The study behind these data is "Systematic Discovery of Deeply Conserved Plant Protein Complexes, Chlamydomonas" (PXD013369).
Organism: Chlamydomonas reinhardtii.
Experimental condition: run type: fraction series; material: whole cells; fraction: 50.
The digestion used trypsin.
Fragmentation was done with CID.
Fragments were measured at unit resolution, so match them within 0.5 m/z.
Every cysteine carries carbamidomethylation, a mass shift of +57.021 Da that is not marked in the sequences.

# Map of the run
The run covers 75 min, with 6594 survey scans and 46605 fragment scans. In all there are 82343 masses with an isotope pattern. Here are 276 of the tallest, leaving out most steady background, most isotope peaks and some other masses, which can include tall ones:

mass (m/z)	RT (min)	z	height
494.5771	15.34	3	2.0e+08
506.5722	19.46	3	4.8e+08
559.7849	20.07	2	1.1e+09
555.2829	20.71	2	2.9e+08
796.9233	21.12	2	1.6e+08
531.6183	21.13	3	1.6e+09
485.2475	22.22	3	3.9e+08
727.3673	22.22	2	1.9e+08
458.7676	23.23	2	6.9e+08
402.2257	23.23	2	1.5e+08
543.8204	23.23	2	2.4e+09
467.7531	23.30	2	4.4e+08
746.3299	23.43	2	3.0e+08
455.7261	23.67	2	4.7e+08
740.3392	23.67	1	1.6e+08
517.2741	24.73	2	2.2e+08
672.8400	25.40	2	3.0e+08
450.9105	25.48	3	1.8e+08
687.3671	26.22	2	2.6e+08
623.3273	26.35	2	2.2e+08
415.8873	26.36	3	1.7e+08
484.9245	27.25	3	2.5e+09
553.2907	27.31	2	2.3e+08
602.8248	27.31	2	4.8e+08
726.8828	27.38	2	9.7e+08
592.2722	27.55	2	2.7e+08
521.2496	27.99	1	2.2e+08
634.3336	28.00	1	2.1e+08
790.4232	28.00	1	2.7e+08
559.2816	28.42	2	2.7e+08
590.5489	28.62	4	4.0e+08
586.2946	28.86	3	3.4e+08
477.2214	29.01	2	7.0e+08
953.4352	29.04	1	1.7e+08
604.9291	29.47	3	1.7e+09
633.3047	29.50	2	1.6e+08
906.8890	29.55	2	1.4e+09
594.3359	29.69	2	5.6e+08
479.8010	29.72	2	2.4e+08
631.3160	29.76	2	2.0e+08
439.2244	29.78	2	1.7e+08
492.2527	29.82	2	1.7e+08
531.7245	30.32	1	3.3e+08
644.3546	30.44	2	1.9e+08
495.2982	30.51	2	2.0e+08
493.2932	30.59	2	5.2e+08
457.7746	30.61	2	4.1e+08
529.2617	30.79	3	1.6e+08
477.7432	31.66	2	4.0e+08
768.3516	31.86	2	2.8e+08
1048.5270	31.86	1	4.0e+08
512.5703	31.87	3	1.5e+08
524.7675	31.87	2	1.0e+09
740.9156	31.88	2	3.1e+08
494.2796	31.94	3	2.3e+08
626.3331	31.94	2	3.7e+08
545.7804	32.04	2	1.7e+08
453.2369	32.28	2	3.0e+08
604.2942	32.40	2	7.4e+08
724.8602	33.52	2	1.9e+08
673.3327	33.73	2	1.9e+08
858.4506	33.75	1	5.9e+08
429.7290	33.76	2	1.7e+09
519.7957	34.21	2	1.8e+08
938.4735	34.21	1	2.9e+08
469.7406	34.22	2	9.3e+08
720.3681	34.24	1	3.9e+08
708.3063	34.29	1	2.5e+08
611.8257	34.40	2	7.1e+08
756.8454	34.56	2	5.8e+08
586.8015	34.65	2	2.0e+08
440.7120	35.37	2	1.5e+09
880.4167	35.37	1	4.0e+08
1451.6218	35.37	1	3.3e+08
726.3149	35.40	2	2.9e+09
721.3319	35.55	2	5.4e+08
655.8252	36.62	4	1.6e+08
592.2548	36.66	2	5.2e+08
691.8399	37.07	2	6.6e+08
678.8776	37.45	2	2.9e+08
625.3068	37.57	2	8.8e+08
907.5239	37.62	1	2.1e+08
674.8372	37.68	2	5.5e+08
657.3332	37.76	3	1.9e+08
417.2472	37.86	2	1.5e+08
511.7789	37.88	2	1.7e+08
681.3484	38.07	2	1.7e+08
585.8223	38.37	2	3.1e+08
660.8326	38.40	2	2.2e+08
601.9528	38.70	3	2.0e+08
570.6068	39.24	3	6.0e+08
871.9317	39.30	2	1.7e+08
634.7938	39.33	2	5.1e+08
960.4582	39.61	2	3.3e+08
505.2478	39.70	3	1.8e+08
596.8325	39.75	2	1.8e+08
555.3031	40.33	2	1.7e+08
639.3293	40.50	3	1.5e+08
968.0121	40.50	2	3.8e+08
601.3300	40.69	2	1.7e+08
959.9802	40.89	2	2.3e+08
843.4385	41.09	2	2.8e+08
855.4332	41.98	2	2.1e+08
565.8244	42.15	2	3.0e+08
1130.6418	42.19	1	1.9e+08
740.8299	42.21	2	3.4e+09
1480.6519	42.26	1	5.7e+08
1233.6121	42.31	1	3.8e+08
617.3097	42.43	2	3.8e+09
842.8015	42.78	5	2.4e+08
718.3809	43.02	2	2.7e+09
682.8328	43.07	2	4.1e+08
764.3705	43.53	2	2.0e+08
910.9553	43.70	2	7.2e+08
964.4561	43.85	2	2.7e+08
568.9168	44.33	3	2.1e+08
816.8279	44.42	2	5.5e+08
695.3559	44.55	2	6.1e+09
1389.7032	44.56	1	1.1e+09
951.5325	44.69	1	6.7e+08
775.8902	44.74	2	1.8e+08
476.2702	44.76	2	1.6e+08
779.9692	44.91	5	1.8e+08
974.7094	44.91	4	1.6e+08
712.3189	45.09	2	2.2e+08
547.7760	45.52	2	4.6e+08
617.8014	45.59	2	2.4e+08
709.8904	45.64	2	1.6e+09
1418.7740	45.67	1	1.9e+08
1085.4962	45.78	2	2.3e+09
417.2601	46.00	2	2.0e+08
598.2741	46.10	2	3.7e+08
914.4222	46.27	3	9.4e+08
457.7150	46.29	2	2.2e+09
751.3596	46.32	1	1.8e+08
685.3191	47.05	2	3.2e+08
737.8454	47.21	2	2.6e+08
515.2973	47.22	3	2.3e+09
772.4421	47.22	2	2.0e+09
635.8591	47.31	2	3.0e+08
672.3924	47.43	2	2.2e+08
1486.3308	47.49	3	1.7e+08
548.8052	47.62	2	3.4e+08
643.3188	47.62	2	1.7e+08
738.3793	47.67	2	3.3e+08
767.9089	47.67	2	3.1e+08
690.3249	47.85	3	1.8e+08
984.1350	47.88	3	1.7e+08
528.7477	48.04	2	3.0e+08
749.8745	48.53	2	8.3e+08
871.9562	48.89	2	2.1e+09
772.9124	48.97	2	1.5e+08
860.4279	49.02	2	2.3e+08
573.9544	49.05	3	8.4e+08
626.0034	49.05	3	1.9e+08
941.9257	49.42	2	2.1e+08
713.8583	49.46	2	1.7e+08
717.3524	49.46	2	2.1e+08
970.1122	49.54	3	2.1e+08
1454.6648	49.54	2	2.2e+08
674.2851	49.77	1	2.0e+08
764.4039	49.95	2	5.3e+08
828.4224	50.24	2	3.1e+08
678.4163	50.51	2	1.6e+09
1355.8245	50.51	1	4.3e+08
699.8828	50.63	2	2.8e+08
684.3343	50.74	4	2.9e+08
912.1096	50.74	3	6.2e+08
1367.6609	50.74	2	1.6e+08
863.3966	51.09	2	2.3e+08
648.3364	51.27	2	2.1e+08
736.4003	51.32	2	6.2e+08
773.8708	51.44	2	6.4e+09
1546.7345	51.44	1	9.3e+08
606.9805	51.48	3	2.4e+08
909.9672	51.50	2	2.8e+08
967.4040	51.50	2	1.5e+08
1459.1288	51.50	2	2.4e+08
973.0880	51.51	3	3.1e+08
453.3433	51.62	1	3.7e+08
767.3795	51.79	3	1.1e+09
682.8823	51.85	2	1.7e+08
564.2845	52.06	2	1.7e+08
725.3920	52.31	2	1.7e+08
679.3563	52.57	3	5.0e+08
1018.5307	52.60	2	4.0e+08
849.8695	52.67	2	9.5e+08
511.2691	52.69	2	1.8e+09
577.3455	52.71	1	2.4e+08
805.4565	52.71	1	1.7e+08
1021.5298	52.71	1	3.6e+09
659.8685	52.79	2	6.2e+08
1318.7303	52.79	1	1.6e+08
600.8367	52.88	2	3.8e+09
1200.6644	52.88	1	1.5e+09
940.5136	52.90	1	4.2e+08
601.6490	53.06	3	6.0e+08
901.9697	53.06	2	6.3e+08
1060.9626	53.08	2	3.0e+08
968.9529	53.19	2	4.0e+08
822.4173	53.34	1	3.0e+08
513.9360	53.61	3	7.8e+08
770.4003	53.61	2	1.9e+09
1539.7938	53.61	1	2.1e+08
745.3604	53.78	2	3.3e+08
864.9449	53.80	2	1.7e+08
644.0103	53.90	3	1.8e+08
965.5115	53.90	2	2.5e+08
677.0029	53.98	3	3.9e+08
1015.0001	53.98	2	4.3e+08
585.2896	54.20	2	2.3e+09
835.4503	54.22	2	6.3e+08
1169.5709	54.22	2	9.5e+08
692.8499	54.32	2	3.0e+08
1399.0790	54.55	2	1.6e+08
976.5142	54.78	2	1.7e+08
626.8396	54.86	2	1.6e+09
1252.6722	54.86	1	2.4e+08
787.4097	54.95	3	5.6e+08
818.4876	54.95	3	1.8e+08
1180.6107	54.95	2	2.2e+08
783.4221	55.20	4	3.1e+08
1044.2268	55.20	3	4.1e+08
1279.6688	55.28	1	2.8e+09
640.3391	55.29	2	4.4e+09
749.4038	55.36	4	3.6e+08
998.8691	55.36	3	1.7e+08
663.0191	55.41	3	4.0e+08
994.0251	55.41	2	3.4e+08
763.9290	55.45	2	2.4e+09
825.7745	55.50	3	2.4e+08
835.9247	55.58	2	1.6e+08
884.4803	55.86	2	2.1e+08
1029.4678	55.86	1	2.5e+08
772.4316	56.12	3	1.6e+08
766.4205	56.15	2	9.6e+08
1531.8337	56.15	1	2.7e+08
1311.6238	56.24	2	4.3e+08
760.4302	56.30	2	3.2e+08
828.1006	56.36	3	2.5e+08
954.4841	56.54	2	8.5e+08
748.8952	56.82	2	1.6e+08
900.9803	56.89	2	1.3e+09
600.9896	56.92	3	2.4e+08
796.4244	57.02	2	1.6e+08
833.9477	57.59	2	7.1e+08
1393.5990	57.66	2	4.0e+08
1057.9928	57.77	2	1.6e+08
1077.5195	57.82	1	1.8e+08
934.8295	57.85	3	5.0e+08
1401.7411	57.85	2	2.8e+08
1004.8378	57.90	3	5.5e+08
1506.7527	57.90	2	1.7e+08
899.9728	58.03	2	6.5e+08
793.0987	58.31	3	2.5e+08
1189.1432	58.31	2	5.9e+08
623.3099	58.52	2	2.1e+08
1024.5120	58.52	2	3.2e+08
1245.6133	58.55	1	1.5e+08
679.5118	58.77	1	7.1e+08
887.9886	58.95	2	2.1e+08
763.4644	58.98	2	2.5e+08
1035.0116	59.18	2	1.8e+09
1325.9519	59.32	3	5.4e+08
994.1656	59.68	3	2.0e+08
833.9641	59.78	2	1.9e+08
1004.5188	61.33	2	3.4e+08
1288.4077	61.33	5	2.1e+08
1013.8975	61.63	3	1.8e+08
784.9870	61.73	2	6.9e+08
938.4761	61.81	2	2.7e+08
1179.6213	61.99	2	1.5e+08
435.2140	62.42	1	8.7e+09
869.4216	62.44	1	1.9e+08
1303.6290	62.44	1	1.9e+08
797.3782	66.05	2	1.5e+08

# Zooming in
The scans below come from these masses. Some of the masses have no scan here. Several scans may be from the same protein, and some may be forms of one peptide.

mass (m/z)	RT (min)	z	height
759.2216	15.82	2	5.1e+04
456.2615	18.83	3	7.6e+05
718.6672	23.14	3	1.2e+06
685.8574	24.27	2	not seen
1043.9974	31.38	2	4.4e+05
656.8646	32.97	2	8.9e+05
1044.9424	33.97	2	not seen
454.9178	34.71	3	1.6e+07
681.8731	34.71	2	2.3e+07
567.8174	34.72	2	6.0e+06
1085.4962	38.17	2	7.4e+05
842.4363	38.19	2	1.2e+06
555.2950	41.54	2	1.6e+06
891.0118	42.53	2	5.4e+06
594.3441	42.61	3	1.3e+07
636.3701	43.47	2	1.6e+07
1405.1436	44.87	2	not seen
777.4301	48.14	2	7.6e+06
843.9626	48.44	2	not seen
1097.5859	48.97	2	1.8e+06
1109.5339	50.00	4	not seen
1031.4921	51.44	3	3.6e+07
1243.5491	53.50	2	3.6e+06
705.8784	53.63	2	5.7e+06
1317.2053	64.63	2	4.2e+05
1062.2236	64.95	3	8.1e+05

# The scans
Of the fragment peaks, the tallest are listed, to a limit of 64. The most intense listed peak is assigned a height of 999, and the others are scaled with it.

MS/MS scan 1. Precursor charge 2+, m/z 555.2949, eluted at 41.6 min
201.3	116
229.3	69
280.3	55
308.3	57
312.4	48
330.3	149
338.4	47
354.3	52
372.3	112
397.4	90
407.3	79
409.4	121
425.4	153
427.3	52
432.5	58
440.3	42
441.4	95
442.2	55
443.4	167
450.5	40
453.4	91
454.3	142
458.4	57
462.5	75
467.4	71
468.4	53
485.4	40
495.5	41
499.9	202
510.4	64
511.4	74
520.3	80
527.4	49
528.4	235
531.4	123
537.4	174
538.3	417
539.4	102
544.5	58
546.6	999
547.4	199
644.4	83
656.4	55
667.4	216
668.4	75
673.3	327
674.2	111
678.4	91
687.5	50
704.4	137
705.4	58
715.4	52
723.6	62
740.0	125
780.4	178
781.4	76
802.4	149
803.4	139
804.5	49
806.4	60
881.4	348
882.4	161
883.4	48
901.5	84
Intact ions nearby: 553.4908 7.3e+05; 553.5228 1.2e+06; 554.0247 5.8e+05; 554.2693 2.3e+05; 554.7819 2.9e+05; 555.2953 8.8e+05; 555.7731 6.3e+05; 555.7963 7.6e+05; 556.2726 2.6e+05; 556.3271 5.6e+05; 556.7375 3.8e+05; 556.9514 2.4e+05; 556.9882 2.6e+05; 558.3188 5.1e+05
Matched peaks:
| m/z | ion |
|---|---|
| 397.4 | y3 |
| 454.3 | y4 |
| 667.4 | y6 |
| 780.4 | y7 |
| 881.4 | y8 |
| 441.4 | y8++ |
| 229.3 | b2 |
| 330.3 | b3 |
| 443.4 | b4 |
| 656.4 | b6 |
| 425.4 | b4-H2O |
| 201.3 | a2 |
| 546.6 | p-H2O++ |
| 668.4 | y6 iso1 |
| 781.4 | y7 iso1 |
| 882.4 | y8 iso1 |
Proposed peptide: DLTLNVGYSK, 0.98
Source protein: Large ribosomal subunit protein uL6 alpha-beta domain-containing protein (CHLRE_09g415950v5, A8J503)

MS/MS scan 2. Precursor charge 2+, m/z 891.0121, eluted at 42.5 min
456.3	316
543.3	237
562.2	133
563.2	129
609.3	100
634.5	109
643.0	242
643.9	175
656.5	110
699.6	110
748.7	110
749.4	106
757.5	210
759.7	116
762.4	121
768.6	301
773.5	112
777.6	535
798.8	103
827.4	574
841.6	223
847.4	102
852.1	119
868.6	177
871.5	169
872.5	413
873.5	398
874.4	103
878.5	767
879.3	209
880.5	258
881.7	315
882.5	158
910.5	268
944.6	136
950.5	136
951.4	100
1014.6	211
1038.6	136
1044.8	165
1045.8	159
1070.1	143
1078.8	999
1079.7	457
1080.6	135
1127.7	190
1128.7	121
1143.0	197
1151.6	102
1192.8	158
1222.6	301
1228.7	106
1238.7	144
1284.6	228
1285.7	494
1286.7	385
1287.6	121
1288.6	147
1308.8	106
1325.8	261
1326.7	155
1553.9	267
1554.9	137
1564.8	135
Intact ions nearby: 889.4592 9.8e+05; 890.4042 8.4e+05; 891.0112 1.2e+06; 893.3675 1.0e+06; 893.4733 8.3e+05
Matched peaks:
| m/z | ion |
|---|---|
| 456.3 | y4 |
| 543.3 | y5 |
| 656.5 | y6 |
| 757.5 | y7 |
| 1014.6 | y9 |
| 1127.7 | y10 |
| 1228.7 | y11 |
| 1285.7 | y12 |
| 1553.9 | y15 |
| 777.6 | y15++ |
| 841.6 | y16++ |
| 1238.7 | b12 |
| 1325.8 | b13 |
| 878.5 | b9-H2O |
| 1308.8 | b13-NH3 |
| 749.4 | b8-H2O or y14++ |
| 768.6 | b15++ or y15-H2O++ |
| 881.7 | p-H2O++ |
| 879.3 | b9-H2O iso1 |
| 1128.7 | y10 iso1 |
| 1286.7 | y12 iso1 |
| 1326.7 | b13 iso1 |
| 1554.9 | y15 iso1 |
Proposed peptide: VKGPNGTLEQTLSPLVK, 0.99
Source protein: Large ribosomal subunit protein uL6 alpha-beta domain-containing protein (CHLRE_09g415950v5, A8J503)

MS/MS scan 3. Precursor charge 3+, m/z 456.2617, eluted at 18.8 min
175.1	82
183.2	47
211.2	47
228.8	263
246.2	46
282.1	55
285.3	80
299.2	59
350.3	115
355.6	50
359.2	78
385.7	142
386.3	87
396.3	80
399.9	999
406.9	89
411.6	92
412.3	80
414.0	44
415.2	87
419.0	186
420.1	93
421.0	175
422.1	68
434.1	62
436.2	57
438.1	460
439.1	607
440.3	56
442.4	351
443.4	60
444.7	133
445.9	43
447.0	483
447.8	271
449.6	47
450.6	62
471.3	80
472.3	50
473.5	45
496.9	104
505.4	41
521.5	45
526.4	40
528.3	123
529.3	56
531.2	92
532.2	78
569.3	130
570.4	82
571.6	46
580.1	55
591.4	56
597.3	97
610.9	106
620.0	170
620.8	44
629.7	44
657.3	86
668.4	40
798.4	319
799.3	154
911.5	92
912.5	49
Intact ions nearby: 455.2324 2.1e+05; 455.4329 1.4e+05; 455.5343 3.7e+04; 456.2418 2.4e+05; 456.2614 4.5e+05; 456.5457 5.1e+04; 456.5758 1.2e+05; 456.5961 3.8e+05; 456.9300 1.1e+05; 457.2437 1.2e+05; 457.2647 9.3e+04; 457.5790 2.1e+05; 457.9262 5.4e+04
Matched peaks:
| m/z | ion |
|---|---|
| 175.1 | y1 |
| 246.2 | y2 |
| 359.2 | y3 |
| 228.8 | y4++ |
| 569.3 | y5 |
| 285.3 | y5++ |
| 668.4 | y6 |
| 419.0 | y8++ |
| 591.4 | y11++ |
| 531.2 | b5 |
| 350.3 | b7++ |
| 798.4 | b8 |
| 399.9 | b8++ |
| 911.5 | b9 |
| 597.3 | b12++ |
| 438.1 | y4-H2O |
| 799.3 | b8 iso1 |
| 912.5 | b9 iso1 |
Proposed peptide: NAHHAPAVIPIAR, 0.99
Source protein: AAA+ ATPase domain-containing protein (CHLRE_02g107050v5, A0A2K3E2P7)

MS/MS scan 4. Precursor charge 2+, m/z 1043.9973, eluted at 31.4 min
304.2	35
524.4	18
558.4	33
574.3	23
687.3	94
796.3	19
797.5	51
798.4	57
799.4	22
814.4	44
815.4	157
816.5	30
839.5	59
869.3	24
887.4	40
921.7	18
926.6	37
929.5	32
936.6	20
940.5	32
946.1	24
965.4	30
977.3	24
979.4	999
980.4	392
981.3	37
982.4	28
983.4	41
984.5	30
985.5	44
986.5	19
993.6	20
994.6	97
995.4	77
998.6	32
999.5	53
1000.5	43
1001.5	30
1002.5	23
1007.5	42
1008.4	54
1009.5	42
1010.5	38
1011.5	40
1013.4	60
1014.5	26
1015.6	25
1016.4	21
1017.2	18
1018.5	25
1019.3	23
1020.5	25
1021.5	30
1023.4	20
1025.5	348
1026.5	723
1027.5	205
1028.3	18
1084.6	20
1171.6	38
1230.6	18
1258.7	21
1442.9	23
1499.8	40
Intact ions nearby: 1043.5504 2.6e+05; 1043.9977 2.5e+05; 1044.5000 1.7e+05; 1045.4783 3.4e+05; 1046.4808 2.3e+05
Matched peaks:
| m/z | ion |
|---|---|
| 558.4 | y6 |
| 839.5 | y9 |
| 926.6 | y10 |
| 1013.4 | y11 |
| 1171.6 | y13 |
| 1258.7 | y14 |
| 1442.9 | y16 |
| 1499.8 | y17 |
| 929.5 | y21++ |
| 985.5 | b12-H2O |
| 1230.6 | b15-H2O |
| 986.5 | b12-H2O iso1 |
| 1014.5 | y11 iso1 |
Proposed peptide: SAAADGDGPSSSASSPAISGGPIK, 0.90
Source protein: Uncharacterized protein (CHLRE_09g389986v5, A0A2K3DE30)

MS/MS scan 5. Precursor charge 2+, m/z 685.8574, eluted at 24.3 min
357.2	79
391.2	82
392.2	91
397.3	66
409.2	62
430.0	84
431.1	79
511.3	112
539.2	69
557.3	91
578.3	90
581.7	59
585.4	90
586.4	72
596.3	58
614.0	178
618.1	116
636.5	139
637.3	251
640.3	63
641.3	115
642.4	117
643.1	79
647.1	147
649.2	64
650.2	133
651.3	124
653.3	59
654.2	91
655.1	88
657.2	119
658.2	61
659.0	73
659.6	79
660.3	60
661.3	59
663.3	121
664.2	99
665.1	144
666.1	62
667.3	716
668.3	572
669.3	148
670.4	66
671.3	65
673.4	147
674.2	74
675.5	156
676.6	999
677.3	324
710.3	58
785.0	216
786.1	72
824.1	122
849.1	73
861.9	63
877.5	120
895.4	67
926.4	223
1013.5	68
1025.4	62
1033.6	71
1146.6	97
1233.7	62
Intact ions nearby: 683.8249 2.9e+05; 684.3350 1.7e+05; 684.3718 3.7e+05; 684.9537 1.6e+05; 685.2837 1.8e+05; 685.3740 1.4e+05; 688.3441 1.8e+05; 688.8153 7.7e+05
Matched peaks:
| m/z | ion |
|---|---|
| 1033.6 | y9 |
| 1146.6 | y10 |
| 1233.7 | y11 |
| 710.3 | b6 |
| 895.4 | b8 |
| 877.5 | b8-H2O |
| 676.6 | p-H2O++ |
Proposed peptide: HSLMLQNAETVK, 0.99
Source protein: 3-dehydroquinate synthase (CHLRE_05g248250v5, A0A2K3DS06)

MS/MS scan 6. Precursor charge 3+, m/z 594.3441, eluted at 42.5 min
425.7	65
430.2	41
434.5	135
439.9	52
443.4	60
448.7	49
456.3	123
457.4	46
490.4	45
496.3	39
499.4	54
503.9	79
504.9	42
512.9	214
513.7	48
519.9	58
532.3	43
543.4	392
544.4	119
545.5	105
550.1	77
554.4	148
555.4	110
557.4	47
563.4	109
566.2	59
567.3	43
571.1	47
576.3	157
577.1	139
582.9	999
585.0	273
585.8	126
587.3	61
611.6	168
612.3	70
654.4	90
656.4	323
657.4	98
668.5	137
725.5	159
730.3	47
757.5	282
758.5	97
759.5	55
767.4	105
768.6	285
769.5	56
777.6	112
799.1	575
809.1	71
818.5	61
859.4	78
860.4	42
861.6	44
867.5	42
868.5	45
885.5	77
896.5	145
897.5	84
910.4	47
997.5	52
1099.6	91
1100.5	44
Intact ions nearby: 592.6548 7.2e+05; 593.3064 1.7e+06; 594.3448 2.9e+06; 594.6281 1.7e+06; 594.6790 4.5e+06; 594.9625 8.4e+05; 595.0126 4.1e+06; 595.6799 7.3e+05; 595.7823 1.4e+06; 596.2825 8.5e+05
Same neutral mass as scan 2, in a different charge state and at about the same time. The peaks in common include that scan's y4, y5, y6, y7 and y15++.
Matched peaks:
| m/z | ion |
|---|---|
| 456.3 | y4 |
| 543.4 | y5 |
| 656.4 | y6 |
| 757.5 | y7 |
| 885.5 | y8 |
| 443.4 | y8++ |
| 777.6 | y15++ |
| 496.3 | b5 |
| 767.4 | b8 |
| 896.5 | b9 |
| 512.9 | b10++ |
| 563.4 | b11++ |
| 867.5 | y8-H2O |
| 434.5 | y8-H2O++ |
| 997.5 | y9-NH3 |
| 554.4 | b11-H2O++ |
| 654.4 | b7 or b13-H2O++ |
| 768.6 | b15++ or y15-H2O++ |
| 457.4 | y4 iso1 |
| 544.4 | y5 iso1 |
| 657.4 | y6 iso1 |
| 758.5 | y7 iso1 |
| 897.5 | b9 iso1 |
Proposed peptide: VKGPNGTLEQTLSPLVK, 0.99
Source protein: Large ribosomal subunit protein uL6 alpha-beta domain-containing protein (CHLRE_09g415950v5, A8J503)

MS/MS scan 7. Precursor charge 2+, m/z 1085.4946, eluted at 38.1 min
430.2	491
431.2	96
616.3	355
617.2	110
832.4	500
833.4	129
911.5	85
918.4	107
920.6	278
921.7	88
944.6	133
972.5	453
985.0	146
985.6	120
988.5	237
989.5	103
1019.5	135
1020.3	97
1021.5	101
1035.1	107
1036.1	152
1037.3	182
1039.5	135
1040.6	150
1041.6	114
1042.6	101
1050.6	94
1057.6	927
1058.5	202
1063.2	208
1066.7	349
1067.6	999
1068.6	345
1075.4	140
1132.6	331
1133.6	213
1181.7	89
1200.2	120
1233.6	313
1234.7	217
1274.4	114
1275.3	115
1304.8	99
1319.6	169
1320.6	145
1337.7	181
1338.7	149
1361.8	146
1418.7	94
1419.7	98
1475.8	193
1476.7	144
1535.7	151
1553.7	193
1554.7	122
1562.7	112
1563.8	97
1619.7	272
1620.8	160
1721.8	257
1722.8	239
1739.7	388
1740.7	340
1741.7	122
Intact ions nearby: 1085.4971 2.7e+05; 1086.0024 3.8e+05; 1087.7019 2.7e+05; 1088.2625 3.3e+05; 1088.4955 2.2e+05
Matched peaks:
| m/z | ion |
|---|---|
| 430.2 | y4 |
| 616.3 | y5 |
| 832.4 | y7 |
| 988.5 | y9 |
| 1075.4 | y10 |
| 1132.6 | y11 |
| 1233.6 | y12 |
| 1361.8 | y14 |
| 1418.7 | y15 |
| 1475.8 | y16 |
| 1562.7 | y17 |
| 1619.7 | y18 |
| 920.6 | y20++ |
| 985.0 | y21++ |
| 1037.3 | b12 |
| 1337.7 | b16 |
| 1553.7 | b18 |
| 1739.7 | b19 |
| 918.4 | b11-H2O |
| 1019.5 | b12-H2O |
| 1319.6 | b16-H2O |
| 1535.7 | b18-H2O |
| 1721.8 | b19-H2O |
| 431.2 | y4 iso1 |
| 617.2 | y5 iso1 |
| 833.4 | y7 iso1 |
| 989.5 | y9 iso1 |
| 1020.3 | b12-H2O iso1 |
| 1133.6 | y11 iso1 |
| 1234.7 | y12 iso1 |
| 1320.6 | b16-H2O iso1 |
| 1338.7 | b16 iso1 |
| 1419.7 | y15 iso1 |
| 1476.7 | y16 iso1 |
| 1554.7 | b18 iso1 |
| 1563.8 | y17 iso1 |
| 1620.8 | y18 iso1 |
| 1722.8 | b19-H2O iso1 |
| 1740.7 | b19 iso1 |
Proposed peptide: VTEGYGSGGGATGSGVSEWPSAR isolated at M+1, 0.99
Source protein: Uncharacterized protein (CHLRE_09g389986v5, A0A2K3DE30)

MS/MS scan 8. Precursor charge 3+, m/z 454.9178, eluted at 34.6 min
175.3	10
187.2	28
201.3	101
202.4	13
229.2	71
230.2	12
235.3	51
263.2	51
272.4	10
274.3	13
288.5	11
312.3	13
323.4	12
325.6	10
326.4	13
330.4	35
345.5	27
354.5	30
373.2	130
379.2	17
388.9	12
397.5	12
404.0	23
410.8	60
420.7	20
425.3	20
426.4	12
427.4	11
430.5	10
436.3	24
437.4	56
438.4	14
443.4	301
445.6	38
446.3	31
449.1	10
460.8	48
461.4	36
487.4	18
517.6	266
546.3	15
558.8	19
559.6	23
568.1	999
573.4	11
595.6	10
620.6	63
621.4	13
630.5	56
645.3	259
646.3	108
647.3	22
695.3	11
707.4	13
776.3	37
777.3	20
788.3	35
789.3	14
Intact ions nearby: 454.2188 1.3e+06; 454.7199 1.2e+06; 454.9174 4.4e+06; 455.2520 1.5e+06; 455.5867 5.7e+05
Against scan 1, the neutral mass is about 253.16 Da heavier. Shared peaks include that scan's b2, b3 and b4. Shifted by that mass, divided by the ion's charge: that scan's y8++ to 568.1 (y10++ here).
Matched peaks:
| m/z | ion |
|---|---|
| 354.5 | y6++ |
| 404.0 | y7++ |
| 460.8 | y8++ |
| 517.6 | y9++ |
| 568.1 | y10++ |
| 229.2 | b2 |
| 330.4 | b3 |
| 443.4 | b4 |
| 373.2 | y10-H2O+++ |
| 201.3 | a2 |
Proposed peptide: DLTLNVGYSKPR, 0.99
Source protein: Large ribosomal subunit protein uL6 alpha-beta domain-containing protein (CHLRE_09g415950v5, A8J503)

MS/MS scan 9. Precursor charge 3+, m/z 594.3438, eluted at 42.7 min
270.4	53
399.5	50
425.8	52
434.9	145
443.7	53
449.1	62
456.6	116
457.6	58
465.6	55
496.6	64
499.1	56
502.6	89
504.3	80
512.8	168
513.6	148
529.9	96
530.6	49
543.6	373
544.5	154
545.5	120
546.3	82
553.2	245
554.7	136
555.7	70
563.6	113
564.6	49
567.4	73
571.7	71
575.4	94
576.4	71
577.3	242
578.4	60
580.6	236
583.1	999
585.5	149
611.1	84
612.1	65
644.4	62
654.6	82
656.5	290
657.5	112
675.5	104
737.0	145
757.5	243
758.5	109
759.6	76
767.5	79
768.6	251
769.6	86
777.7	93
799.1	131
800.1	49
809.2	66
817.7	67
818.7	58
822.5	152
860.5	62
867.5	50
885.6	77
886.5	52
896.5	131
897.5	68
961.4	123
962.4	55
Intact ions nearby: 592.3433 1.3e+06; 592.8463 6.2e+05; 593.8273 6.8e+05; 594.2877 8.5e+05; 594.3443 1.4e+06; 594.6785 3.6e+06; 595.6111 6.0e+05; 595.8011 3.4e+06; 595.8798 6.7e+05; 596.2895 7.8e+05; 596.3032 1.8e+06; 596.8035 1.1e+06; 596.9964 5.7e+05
The same neutral mass as scan 2, at another charge and at about the same time. Recurring here: that scan's y4, y5, y6, y7 and y15++.
Matched peaks:
| m/z | ion |
|---|---|
| 456.6 | y4 |
| 543.6 | y5 |
| 656.5 | y6 |
| 757.5 | y7 |
| 885.6 | y8 |
| 777.7 | y15++ |
| 496.6 | b5 |
| 767.5 | b8 |
| 896.5 | b9 |
| 512.8 | b10++ |
| 563.6 | b11++ |
| 611.1 | b12-H2O++ |
| 654.6 | b7 or b13-H2O++ |
| 768.6 | b15++ or y15-H2O++ |
| 544.5 | y5 iso1 |
| 657.5 | y6 iso1 |
| 758.5 | y7 iso1 |
| 886.5 | y8 iso1 |
| 897.5 | b9 iso1 |
Proposed peptide: VKGPNGTLEQTLSPLVK, 0.99
Source protein: Large ribosomal subunit protein uL6 alpha-beta domain-containing protein (CHLRE_09g415950v5, A8J503)

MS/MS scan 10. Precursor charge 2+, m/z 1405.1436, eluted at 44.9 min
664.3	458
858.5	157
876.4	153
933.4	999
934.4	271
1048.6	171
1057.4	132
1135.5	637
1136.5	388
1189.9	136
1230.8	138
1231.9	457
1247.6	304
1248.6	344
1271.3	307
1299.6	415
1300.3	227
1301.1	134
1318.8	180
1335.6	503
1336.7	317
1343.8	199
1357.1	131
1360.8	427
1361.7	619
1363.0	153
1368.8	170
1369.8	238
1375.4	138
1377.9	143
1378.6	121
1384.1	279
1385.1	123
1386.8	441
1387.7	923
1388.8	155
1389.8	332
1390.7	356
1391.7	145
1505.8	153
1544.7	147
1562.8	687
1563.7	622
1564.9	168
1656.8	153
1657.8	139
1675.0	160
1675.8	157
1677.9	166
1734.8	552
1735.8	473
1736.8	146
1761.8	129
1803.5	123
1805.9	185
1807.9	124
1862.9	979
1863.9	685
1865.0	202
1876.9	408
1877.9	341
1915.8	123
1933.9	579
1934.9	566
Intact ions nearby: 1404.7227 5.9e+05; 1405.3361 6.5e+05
Matched peaks:
| m/z | ion |
|---|---|
| 664.3 | y6 |
| 933.4 | y9 |
| 1048.6 | y10 |
| 1135.5 | y11 |
| 1248.6 | y12 |
| 1335.6 | y13 |
| 1505.8 | y15 |
| 1562.8 | y16 |
| 1677.9 | y17 |
| 1734.8 | y18 |
| 1805.9 | y19 |
| 1862.9 | y20 |
| 1933.9 | y21 |
| 1189.9 | y27++ |
| 1247.6 | b16 |
| 1761.8 | b22 |
| 1876.9 | b23 |
| 1057.4 | b14-H2O |
| 1656.8 | b21-H2O |
| 858.5 | b11-H2O or y8-H2O |
| 876.4 | b11 or y8 |
| 1361.7 | y31++ or b18 |
| 1544.7 | y16-H2O or b20-NH3 |
| 934.4 | y9 iso1 |
| 1136.5 | y11 iso1 |
| 1336.7 | y13 iso1 |
| 1563.7 | y16 iso1 |
| 1657.8 | b21-H2O iso1 |
| 1735.8 | y18 iso1 |
| 1863.9 | y20 iso1 |
| 1877.9 | b23 iso1 |
| 1934.9 | y21 iso1 |
Proposed peptide: SSGVTGSSAAAAGAGDGGLSLSDGPDGAYTPR, 0.99
Source protein: Uncharacterized protein (CHLRE_16g658526v5, A0A2K3CTC6)

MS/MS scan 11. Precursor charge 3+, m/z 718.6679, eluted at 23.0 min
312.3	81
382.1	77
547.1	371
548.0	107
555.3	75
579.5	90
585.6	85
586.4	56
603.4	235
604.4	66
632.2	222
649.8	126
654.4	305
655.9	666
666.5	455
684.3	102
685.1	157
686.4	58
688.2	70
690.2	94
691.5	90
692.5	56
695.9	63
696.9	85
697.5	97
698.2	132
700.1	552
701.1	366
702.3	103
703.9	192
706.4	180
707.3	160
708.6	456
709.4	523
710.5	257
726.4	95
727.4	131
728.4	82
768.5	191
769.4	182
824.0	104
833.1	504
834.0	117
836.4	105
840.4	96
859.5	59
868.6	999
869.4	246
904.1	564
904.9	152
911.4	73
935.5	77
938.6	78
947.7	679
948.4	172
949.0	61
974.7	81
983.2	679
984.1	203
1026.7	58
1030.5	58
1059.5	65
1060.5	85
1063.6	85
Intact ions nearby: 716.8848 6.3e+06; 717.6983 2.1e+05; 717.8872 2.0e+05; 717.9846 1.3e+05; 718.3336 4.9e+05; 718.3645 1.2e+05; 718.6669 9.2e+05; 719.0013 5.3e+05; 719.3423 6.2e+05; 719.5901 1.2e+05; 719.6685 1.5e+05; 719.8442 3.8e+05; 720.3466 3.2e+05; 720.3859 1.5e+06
Matched peaks:
| m/z | ion |
|---|---|
| 312.3 | y2 |
| 555.3 | y4 |
| 840.4 | y7 |
| 911.4 | y8 |
| 703.9 | y13++ |
| 768.5 | y14++ |
| 833.1 | y15++ |
| 868.6 | y16++ |
| 579.5 | y16+++ |
| 904.1 | y17++ |
| 947.7 | y18++ |
| 632.2 | y18+++ |
| 983.2 | y19++ |
| 655.9 | y19+++ |
| 1026.7 | y20++ |
| 859.5 | y16-H2O++ |
| 938.6 | y18-H2O++ |
| 654.4 | y5 or y12++ |
Proposed peptide: TSASAAEEVHSTAAADVQDHR isolated at M+1, 0.99
Source protein: Uncharacterized protein (CHLRE_07g354600v5, A0A2K3DLI6)

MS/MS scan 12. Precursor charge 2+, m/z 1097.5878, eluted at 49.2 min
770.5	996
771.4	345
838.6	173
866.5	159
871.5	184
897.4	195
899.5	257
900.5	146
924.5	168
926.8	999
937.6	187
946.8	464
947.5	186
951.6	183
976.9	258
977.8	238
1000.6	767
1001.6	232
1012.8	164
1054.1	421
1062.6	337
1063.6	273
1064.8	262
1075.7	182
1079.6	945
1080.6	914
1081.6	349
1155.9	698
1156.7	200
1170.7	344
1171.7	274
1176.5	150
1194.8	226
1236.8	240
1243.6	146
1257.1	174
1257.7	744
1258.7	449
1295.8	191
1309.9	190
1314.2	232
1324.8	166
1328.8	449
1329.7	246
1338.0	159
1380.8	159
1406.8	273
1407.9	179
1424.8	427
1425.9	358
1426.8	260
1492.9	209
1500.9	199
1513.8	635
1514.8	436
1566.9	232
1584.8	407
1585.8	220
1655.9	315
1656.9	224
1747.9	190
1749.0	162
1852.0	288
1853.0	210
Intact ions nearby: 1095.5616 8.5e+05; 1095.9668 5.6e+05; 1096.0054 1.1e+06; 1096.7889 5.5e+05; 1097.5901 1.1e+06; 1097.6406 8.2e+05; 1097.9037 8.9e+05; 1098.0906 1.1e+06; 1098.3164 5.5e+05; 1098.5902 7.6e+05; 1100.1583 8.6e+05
Matched peaks:
| m/z | ion |
|---|---|
| 770.5 | y8 |
| 899.5 | y9 |
| 1000.6 | y10 |
| 1170.7 | y12 |
| 1257.7 | y13 |
| 1328.8 | y14 |
| 1513.8 | y16 |
| 1584.8 | y17 |
| 1655.9 | y18 |
| 1852.0 | y20 |
| 926.8 | y20++ |
| 1012.8 | y22++ |
| 1062.6 | y23++ |
| 866.5 | b10 |
| 937.6 | b11 |
| 1194.8 | b14 |
| 1295.8 | b15 |
| 1424.8 | b16 |
| 1747.9 | b19 |
| 1566.9 | y17-H2O |
| 1406.8 | b16-H2O |
| 771.4 | y8 iso1 |
| 900.5 | y9 iso1 |
| 1001.6 | y10 iso1 |
| 1171.7 | y12 iso1 |
| 1258.7 | y13 iso1 |
| 1329.7 | y14 iso1 |
| 1407.9 | b16-H2O iso1 |
| 1425.9 | b16 iso1 |
| 1514.8 | y16 iso1 |
| 1585.8 | y17 iso1 |
| 1656.9 | y18 iso1 |
| 1749.0 | b19 iso1 |
| 1853.0 | y20 iso1 |
Proposed peptide: AVATPVAAGQASGLTEPLLGGEGK, 0.99
Source protein: Uncharacterized protein (CHLRE_07g354600v5, A0A2K3DLI6)

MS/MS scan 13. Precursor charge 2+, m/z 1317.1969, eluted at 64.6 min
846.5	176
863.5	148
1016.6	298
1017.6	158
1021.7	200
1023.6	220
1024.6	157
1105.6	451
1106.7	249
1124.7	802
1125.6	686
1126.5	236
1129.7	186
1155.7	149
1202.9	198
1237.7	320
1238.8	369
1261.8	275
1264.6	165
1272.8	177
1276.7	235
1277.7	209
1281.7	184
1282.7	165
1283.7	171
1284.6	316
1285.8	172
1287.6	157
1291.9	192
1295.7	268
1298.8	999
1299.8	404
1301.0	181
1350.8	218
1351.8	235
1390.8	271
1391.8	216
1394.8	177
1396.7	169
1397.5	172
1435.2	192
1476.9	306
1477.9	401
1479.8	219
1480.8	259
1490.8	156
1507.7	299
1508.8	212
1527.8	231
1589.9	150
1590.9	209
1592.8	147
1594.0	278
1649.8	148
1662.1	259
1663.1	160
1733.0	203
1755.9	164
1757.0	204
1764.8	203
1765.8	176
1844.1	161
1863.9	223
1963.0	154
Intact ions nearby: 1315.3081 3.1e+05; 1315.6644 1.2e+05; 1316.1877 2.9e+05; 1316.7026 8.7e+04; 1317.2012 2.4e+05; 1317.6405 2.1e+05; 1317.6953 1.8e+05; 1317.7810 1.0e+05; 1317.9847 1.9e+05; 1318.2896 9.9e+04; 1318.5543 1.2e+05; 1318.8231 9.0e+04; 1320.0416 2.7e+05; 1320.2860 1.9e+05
Matched peaks:
| m/z | ion |
|---|---|
| 863.5 | y8 |
| 1023.6 | y9 |
| 1124.7 | y10 |
| 1237.7 | y11 |
| 1350.8 | y12 |
| 1479.8 | y13 |
| 1592.8 | y14 |
| 1755.9 | y15 |
| 1202.9 | y21++ |
| 1281.7 | b11 |
| 1394.8 | b12 |
| 1507.7 | b13 |
| 846.5 | y8-NH3 |
| 1264.6 | b11-NH3 |
| 1490.8 | b13-NH3 |
| 1590.9 | b14-H2O |
| 1024.6 | y9 iso1 |
| 1125.6 | y10 iso1 |
| 1282.7 | b11 iso1 |
| 1508.8 | b13 iso1 |
| 1757.0 | y15 iso1 |
Proposed peptide: INYVTPTSYLELITCFTNLLGAK isolated at M+2, 0.90
Source protein: AAA+ ATPase domain-containing protein (CHLRE_02g107050v5, A0A2K3E2P7)

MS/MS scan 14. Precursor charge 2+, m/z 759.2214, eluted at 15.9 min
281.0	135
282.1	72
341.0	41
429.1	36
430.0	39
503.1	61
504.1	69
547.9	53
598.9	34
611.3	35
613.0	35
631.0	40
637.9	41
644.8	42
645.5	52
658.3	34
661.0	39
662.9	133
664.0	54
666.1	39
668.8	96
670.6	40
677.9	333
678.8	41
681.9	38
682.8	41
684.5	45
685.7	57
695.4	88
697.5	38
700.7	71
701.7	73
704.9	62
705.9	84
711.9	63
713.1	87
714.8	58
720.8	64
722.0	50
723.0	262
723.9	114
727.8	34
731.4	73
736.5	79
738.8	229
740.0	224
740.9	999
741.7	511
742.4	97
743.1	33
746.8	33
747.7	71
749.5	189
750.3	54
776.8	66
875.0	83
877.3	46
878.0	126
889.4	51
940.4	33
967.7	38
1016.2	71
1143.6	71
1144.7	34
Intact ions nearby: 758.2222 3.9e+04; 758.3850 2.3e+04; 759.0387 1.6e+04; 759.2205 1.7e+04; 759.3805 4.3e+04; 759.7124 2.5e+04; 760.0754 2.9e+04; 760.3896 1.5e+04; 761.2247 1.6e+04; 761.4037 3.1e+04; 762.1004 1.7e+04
Matched peaks: no ion series assigned
Proposed peptide: unassigned

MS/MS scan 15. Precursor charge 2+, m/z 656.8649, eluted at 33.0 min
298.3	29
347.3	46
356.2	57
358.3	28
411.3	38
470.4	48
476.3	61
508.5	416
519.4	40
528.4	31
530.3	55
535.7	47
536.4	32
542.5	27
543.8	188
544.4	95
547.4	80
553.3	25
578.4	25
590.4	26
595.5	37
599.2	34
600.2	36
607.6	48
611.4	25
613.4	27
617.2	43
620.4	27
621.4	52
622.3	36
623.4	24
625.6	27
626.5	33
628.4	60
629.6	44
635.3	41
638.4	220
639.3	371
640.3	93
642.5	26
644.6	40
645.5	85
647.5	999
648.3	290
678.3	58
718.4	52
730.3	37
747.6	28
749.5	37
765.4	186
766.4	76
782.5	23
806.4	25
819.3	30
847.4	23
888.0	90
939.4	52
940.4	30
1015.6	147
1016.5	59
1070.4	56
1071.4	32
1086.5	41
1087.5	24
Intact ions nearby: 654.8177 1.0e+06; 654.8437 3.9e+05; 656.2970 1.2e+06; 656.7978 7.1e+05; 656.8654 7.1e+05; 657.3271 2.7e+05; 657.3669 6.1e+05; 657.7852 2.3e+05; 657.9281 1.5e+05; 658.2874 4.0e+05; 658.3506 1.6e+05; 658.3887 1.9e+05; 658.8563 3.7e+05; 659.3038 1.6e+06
Matched peaks:
| m/z | ion |
|---|---|
| 519.4 | y5 |
| 590.4 | y6 |
| 647.5 | y7 |
| 718.4 | y8 |
| 847.4 | y9 |
| 1015.6 | y11 |
| 508.5 | y11++ |
| 1086.5 | y12 |
| 543.8 | y12++ |
| 298.3 | b3 |
| 595.5 | b6 |
| 358.3 | y3-NH3 |
| 638.4 | a7 |
| 648.3 | y7 iso1 |
| 1016.5 | y11 iso1 |
| 1087.5 | y12 iso1 |
Proposed peptide: LLAPAEAGAGSSLR, 0.99
Source protein: Uncharacterized protein (CHLRE_07g354600v5, A0A2K3DLI6)

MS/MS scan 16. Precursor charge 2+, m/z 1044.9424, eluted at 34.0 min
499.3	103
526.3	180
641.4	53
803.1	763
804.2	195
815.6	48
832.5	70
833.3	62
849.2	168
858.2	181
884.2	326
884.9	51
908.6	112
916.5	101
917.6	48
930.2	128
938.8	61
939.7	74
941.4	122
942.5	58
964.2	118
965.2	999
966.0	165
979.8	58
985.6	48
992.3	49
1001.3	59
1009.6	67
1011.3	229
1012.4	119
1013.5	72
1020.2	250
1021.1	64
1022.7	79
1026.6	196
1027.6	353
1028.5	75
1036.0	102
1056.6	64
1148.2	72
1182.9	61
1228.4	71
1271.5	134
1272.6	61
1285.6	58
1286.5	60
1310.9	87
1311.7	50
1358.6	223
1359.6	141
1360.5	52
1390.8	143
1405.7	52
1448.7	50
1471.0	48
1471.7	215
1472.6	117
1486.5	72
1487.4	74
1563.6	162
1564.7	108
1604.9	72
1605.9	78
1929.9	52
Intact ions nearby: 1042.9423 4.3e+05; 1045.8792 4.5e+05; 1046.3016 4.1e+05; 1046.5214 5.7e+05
Matched peaks:
| m/z | ion |
|---|---|
| 526.3 | y4 |
| 641.4 | y5 |
| 941.4 | y7 |
| 1056.6 | y8 |
| 1271.5 | y10 |
| 1358.6 | y11 |
| 1471.7 | y12 |
| 908.6 | y15++ |
| 1285.6 | b11 |
| 1448.7 | b12 |
| 1563.6 | b13 |
| 1036.0 | p-H2O++ |
| 942.5 | y7 iso1 |
| 1272.6 | y10 iso1 |
| 1359.6 | y11 iso1 |
| 1472.6 | y12 iso1 |
| 1564.7 | b13 iso1 |
Proposed peptide: LCSEQLSSQDHYDYGMR, 0.99
Source protein: AAA+ ATPase domain-containing protein (CHLRE_02g107050v5, A0A2K3E2P7)

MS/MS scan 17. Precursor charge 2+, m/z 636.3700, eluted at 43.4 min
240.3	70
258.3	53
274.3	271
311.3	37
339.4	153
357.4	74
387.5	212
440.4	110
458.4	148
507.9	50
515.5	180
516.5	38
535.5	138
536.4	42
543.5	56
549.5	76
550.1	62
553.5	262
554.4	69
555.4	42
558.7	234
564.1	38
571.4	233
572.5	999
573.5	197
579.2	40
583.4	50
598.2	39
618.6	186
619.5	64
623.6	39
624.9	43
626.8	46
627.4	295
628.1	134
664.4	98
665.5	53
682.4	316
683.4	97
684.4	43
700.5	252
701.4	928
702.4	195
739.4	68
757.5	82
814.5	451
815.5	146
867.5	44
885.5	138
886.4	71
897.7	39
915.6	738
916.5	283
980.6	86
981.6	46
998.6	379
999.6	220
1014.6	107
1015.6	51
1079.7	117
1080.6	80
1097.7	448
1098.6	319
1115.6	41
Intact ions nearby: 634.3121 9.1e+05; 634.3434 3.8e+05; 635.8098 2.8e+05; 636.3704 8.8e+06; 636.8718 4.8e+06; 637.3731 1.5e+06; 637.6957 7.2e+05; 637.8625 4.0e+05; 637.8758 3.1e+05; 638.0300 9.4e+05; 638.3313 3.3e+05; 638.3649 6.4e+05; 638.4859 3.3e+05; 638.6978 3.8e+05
Matched peaks:
| m/z | ion |
|---|---|
| 274.3 | y2 |
| 387.5 | y3 |
| 515.5 | y4 |
| 572.5 | y5 |
| 701.4 | y6 |
| 814.5 | y7 |
| 915.6 | y8 |
| 1014.6 | y9 |
| 507.9 | y9++ |
| 1115.6 | y10 |
| 558.7 | y10++ |
| 258.3 | b3 |
| 357.4 | b4 |
| 458.4 | b5 |
| 571.4 | b6 |
| 700.5 | b7 |
| 757.5 | b8 |
| 885.5 | b9 |
| 998.6 | b10 |
| 1097.7 | b11 |
| 897.7 | y8-H2O |
| 240.3 | b3-H2O |
| 339.4 | b4-H2O |
| 440.4 | b5-H2O |
| 553.5 | b6-H2O |
| 682.4 | b7-H2O |
| 739.4 | b8-H2O |
| 867.5 | b9-H2O |
| 980.6 | b10-H2O |
| 1079.7 | b11-H2O |
| 543.5 | a6 |
| 627.4 | p-H2O++ |
| 516.5 | y4 iso1 |
| 573.5 | y5 iso1 |
| 683.4 | b7-H2O iso1 |
| 702.4 | y6 iso1 |
| 815.5 | y7 iso1 |
| 886.4 | b9 iso1 |
| 916.5 | y8 iso1 |
| 999.6 | b10 iso1 |
| 1015.6 | y9 iso1 |
| 1080.6 | b11-H2O iso1 |
| 1098.6 | b11 iso1 |
Proposed peptide: GVTVTLEGQLVR, 0.99
Source protein: Large ribosomal subunit protein uL6 alpha-beta domain-containing protein (CHLRE_09g415950v5, A8J503)

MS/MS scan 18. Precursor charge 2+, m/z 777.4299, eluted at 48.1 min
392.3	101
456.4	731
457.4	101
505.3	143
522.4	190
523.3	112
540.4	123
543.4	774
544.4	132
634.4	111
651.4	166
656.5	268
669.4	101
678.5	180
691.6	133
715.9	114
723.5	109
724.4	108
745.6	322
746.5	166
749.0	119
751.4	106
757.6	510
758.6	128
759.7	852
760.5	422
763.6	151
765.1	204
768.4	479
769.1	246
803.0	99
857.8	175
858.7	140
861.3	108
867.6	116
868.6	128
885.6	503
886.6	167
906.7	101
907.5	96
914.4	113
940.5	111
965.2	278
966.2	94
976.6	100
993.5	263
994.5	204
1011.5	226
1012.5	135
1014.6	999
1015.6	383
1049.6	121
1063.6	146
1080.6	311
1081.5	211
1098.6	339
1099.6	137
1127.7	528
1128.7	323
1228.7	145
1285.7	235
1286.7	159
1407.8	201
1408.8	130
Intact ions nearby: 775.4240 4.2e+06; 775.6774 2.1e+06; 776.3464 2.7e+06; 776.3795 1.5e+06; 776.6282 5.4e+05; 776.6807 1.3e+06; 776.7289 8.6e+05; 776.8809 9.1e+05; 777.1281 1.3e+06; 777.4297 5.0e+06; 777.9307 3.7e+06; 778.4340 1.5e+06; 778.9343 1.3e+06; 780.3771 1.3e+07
Relative to scan 9, the neutral mass is about 227.16 Da lighter. Recurring here: that scan's y4, y5, y6, y7 and y8. Shifted by that mass: scan 9's b8 to 540.4 (b6 here), b9 to 669.4 (b7 here).
Matched peaks:
| m/z | ion |
|---|---|
| 456.4 | y4 |
| 543.4 | y5 |
| 656.5 | y6 |
| 757.6 | y7 |
| 885.6 | y8 |
| 1014.6 | y9 |
| 1127.7 | y10 |
| 1228.7 | y11 |
| 1285.7 | y12 |
| 749.0 | y14++ |
| 540.4 | b6 |
| 669.4 | b7 |
| 1011.5 | b10 |
| 1098.6 | b11 |
| 1407.8 | b14 |
| 867.6 | y8-H2O |
| 868.6 | y8-NH3 |
| 522.4 | b6-H2O |
| 651.4 | b7-H2O |
| 993.5 | b10-H2O |
| 1080.6 | b11-H2O |
| 768.4 | p-H2O++ |
| 457.4 | y4 iso1 |
| 544.4 | y5 iso1 |
| 758.6 | y7 iso1 |
| 886.6 | y8 iso1 |
| 994.5 | b10-H2O iso1 |
| 1012.5 | b10 iso1 |
| 1015.6 | y9 iso1 |
| 1099.6 | b11 iso1 |
| 1128.7 | y10 iso1 |
| 1286.7 | y12 iso1 |
| 1408.8 | b14 iso1 |
Proposed peptide: GPNGTLEQTLSPLVK, 0.99
Source protein: Large ribosomal subunit protein uL6 alpha-beta domain-containing protein (CHLRE_09g415950v5, A8J503)

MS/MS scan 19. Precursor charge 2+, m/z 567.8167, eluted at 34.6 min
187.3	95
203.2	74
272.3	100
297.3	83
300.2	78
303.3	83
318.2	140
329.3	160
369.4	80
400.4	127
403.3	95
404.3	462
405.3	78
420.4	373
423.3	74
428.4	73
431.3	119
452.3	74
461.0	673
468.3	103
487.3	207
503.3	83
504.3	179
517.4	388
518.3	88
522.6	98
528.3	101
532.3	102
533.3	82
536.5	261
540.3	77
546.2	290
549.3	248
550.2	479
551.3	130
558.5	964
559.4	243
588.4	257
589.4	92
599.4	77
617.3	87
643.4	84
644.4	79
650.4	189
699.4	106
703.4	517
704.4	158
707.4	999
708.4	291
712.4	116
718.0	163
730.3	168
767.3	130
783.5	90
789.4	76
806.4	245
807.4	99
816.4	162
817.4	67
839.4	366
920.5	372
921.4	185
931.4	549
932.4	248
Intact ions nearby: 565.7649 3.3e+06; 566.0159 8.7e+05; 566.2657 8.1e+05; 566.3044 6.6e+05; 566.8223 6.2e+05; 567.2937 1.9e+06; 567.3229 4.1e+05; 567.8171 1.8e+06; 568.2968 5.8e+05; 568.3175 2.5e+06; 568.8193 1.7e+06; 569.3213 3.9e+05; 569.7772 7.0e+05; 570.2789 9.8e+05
Matched peaks:
| m/z | ion |
|---|---|
| 487.3 | y4 |
| 650.4 | y5 |
| 707.4 | y6 |
| 806.4 | y7 |
| 920.5 | y8 |
| 461.0 | y8++ |
| 517.4 | y9++ |
| 329.3 | b3 |
| 428.4 | b4 |
| 789.4 | y7-NH3 |
| 400.4 | y3 or a4 |
| 558.5 | p-H2O++ |
| 708.4 | y6 iso1 |
| 807.4 | y7 iso1 |
| 921.4 | y8 iso1 |
Proposed peptide: TLNVGYSKPR, 0.99
Source protein: Large ribosomal subunit protein uL6 alpha-beta domain-containing protein (CHLRE_09g415950v5, A8J503)

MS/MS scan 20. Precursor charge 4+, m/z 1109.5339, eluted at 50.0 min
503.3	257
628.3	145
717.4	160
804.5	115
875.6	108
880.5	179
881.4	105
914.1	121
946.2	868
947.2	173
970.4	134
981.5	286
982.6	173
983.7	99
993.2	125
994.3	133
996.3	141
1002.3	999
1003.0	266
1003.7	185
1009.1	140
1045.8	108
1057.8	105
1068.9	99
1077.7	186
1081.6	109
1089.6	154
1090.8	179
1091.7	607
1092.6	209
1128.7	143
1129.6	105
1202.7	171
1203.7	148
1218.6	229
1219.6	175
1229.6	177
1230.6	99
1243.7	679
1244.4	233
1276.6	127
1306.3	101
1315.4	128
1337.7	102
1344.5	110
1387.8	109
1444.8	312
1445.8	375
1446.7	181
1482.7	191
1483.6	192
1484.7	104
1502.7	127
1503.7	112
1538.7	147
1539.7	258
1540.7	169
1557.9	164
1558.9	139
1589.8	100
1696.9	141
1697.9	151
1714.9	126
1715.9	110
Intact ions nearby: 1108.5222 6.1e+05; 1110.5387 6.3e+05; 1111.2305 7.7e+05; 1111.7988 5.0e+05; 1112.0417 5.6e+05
Matched peaks: no ion series assigned
Proposed peptide: no peptide assigned

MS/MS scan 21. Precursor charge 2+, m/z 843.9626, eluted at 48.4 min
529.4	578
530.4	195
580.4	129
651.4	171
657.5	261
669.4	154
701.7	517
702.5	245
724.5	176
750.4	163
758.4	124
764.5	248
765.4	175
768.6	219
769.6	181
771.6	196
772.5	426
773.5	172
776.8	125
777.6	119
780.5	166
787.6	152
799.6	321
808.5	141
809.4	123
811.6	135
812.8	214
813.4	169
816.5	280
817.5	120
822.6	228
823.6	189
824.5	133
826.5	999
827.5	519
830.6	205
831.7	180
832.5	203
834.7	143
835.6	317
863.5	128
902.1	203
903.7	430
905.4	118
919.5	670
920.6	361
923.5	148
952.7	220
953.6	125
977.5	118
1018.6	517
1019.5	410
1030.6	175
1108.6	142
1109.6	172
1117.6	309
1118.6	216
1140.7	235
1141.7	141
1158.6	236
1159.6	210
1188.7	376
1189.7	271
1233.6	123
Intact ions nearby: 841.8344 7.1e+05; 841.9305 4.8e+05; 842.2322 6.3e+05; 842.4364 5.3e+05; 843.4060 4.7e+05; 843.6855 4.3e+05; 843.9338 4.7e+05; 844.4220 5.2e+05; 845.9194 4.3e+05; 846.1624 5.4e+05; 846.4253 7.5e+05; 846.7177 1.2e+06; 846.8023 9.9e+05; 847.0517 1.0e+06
Matched peaks:
| m/z | ion |
|---|---|
| 529.4 | y5 |
| 657.5 | y6 |
| 772.5 | y7 |
| 919.5 | y8 |
| 1018.6 | y9 |
| 1117.6 | y10 |
| 1188.7 | y11 |
| 787.6 | y16++ |
| 669.4 | b8 |
| 768.6 | b9 |
| 1030.6 | b11 |
| 1158.6 | b12 |
| 651.4 | b8-H2O |
| 750.4 | b9-H2O |
| 1140.7 | b12-H2O |
| 530.4 | y5 iso1 |
| 773.5 | y7 iso1 |
| 920.6 | y8 iso1 |
| 1019.5 | y9 iso1 |
| 1118.6 | y10 iso1 |
| 1141.7 | b12-H2O iso1 |
| 1159.6 | b12 iso1 |
| 1189.7 | y11 iso1 |
Proposed peptide: IAGASVAVVFDQPGVTR, 0.99
Source protein: Uncharacterized protein (CHLRE_16g658526v5, A0A2K3CTC6)

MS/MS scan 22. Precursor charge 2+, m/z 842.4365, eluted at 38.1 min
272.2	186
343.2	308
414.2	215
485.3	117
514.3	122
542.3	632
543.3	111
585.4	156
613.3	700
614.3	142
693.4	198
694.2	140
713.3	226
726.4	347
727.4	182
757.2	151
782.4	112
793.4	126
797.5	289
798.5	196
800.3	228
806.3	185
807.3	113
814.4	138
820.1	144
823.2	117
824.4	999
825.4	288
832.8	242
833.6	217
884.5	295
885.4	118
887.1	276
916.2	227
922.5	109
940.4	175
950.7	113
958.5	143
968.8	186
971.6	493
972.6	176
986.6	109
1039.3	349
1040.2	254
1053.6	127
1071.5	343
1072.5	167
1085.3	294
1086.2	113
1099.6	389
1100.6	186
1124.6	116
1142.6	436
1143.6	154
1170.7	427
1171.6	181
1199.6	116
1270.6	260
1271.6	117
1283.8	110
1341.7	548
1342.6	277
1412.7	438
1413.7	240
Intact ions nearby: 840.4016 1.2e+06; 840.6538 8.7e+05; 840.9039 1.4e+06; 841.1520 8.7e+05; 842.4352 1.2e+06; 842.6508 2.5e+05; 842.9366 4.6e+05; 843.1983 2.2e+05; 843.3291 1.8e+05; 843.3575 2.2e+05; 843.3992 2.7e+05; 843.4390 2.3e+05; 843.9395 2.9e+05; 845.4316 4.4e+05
Matched peaks:
| m/z | ion |
|---|---|
| 272.2 | y2 |
| 343.2 | y3 |
| 414.2 | y4 |
| 485.3 | y5 |
| 542.3 | y6 |
| 613.3 | y7 |
| 726.4 | y8 |
| 797.5 | y9 |
| 884.5 | y10 |
| 971.6 | y11 |
| 1099.6 | y12 |
| 1170.7 | y13 |
| 1283.8 | y14 |
| 514.3 | b5 |
| 585.4 | b6 |
| 713.3 | b7 |
| 800.3 | b8 |
| 958.5 | b10 |
| 1071.5 | b11 |
| 1142.6 | b12 |
| 1199.6 | b13 |
| 1270.6 | b14 |
| 1341.7 | b15 |
| 1412.7 | b16 |
| 782.4 | b8-H2O |
| 940.4 | b10-H2O |
| 1053.6 | b11-H2O |
| 1124.6 | b12-H2O |
| 543.3 | y6 iso1 |
| 614.3 | y7 iso1 |
| 727.4 | y8 iso1 |
| 885.4 | y10 iso1 |
| 972.6 | y11 iso1 |
| 1072.5 | b11 iso1 |
| 1100.6 | y12 iso1 |
| 1143.6 | b12 iso1 |
| 1171.6 | y13 iso1 |
| 1271.6 | b14 iso1 |
| 1342.6 | b15 iso1 |
| 1413.7 | b16 iso1 |
Proposed peptide: EAEALAQSSAIAGAAAPR, 0.99
Source protein: Uncharacterized protein (CHLRE_07g354600v5, A0A2K3DLI6)

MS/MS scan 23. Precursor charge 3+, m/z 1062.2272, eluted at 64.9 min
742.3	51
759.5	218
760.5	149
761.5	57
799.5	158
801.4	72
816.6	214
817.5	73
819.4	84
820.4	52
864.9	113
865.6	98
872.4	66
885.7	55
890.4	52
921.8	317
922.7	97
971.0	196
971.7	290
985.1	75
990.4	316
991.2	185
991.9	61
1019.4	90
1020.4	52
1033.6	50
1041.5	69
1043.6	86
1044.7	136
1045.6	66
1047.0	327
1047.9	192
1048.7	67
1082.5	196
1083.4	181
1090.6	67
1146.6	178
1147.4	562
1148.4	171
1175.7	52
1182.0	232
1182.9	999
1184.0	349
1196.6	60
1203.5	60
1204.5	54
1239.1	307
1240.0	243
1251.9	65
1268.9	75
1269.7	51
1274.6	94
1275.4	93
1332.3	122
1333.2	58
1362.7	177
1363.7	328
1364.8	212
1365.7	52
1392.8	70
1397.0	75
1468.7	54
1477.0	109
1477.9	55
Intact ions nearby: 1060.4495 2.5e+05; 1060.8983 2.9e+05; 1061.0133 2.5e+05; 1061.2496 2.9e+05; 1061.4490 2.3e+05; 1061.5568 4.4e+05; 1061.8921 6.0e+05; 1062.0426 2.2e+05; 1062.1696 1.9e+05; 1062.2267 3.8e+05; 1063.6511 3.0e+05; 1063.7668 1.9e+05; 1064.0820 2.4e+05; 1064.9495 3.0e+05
Matched peaks:
| m/z | ion |
|---|---|
| 1047.0 | y20++ |
| 1146.6 | y22++ |
| 1182.0 | y23++ |
| 1239.1 | y24++ |
| 1274.6 | y25++ |
| 819.4 | b7 |
| 1019.4 | b9 |
| 1203.5 | b11 |
| 872.4 | b8-H2O |
| 990.4 | y19++ or b19-H2O++ |
| 1082.5 | y21++ or b21-H2O++ |
| 820.4 | b7 iso1 |
| 1020.4 | b9 iso1 |
| 1204.5 | b11 iso1 |
Proposed peptide: TECEDALAEAIPILEAAISALDTIKPADIK isolated at M+3, 0.90
Source protein: AAA+ ATPase domain-containing protein (CHLRE_02g107050v5, A0A2K3E2P7)

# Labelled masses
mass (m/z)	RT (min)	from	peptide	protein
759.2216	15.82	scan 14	no label	-
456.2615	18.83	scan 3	NAHHAPAVIPIAR	AAA+ ATPase domain-containing protein (A0A2K3E2P7)
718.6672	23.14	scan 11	TSASAAEEVHSTAAADVQDHR isolated at M+1	Uncharacterized protein (A0A2K3DLI6)
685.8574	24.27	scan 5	HSLMLQNAETVK	3-dehydroquinate synthase (A0A2K3DS06)
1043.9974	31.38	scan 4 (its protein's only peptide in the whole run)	SAAADGDGPSSSASSPAISGGPIK	Uncharacterized protein (A0A2K3DE30) (rests on one peptide)
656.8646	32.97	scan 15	LLAPAEAGAGSSLR	Uncharacterized protein (A0A2K3DLI6)
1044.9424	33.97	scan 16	LCSEQLSSQDHYDYGMR	AAA+ ATPase domain-containing protein (A0A2K3E2P7)
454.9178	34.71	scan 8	DLTLNVGYSKPR	Large ribosomal subunit protein uL6 alpha-beta domain-containing protein (A8J503)
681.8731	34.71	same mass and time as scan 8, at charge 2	DLTLNVGYSKPR	Large ribosomal subunit protein uL6 alpha-beta domain-containing protein (A8J503)
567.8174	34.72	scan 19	TLNVGYSKPR	Large ribosomal subunit protein uL6 alpha-beta domain-containing protein (A8J503)
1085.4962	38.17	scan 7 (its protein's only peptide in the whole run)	VTEGYGSGGGATGSGVSEWPSAR isolated at M+1	Uncharacterized protein (A0A2K3DE30) (rests on one peptide)
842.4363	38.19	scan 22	EAEALAQSSAIAGAAAPR	Uncharacterized protein (A0A2K3DLI6)
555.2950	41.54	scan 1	DLTLNVGYSK	Large ribosomal subunit protein uL6 alpha-beta domain-containing protein (A8J503)
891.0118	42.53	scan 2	VKGPNGTLEQTLSPLVK	Large ribosomal subunit protein uL6 alpha-beta domain-containing protein (A8J503)
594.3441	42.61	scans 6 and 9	VKGPNGTLEQTLSPLVK	Large ribosomal subunit protein uL6 alpha-beta domain-containing protein (A8J503)
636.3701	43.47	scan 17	GVTVTLEGQLVR	Large ribosomal subunit protein uL6 alpha-beta domain-containing protein (A8J503)
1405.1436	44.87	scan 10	SSGVTGSSAAAAGAGDGGLSLSDGPDGAYTPR	Uncharacterized protein (A0A2K3CTC6)
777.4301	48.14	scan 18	GPNGTLEQTLSPLVK	Large ribosomal subunit protein uL6 alpha-beta domain-containing protein (A8J503)
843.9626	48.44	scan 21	IAGASVAVVFDQPGVTR	Uncharacterized protein (A0A2K3CTC6)
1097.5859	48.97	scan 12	AVATPVAAGQASGLTEPLLGGEGK	Uncharacterized protein (A0A2K3DLI6)
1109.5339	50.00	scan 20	no label	-
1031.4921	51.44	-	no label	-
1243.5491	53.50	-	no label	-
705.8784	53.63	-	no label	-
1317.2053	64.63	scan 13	INYVTPTSYLELITCFTNLLGAK isolated at M+2	AAA+ ATPase domain-containing protein (A0A2K3E2P7)
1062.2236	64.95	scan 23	TECEDALAEAIPILEAAISALDTIKPADIK isolated at M+3	AAA+ ATPase domain-containing protein (A0A2K3E2P7)

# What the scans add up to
- Scans 1, 2, 6, 8, 9, 17, 18 and 19: 6 peptides of Large ribosomal subunit protein uL6 alpha-beta domain-containing protein (CHLRE_09g415950v5, A8J503). These scans cover residues 39-67 and 127-138 of its 207 residues.
- Scans 3, 13, 16 and 23: 4 peptides of AAA+ ATPase domain-containing protein (CHLRE_02g107050v5, A0A2K3E2P7). These scans cover residues 1118-1130, 1598-1614, 2683-2705 and 2792-2821 of its 4185 residues.
- Scans 4 and 7: 2 peptides of Uncharacterized protein (CHLRE_09g389986v5, A0A2K3DE30). These scans cover residues 347-369 and 977-1000 of its 1275 residues.
- Scans 10 and 21: 2 peptides of Uncharacterized protein (CHLRE_16g658526v5, A0A2K3CTC6). These scans cover residues 123-154 and 186-202 of its 698 residues.
- Scans 11, 12, 15 and 22: 4 peptides of Uncharacterized protein (CHLRE_07g354600v5, A0A2K3DLI6). These scans cover residues 2429-2470, 3096-3116 and 4095-4108 of its 4614 residues.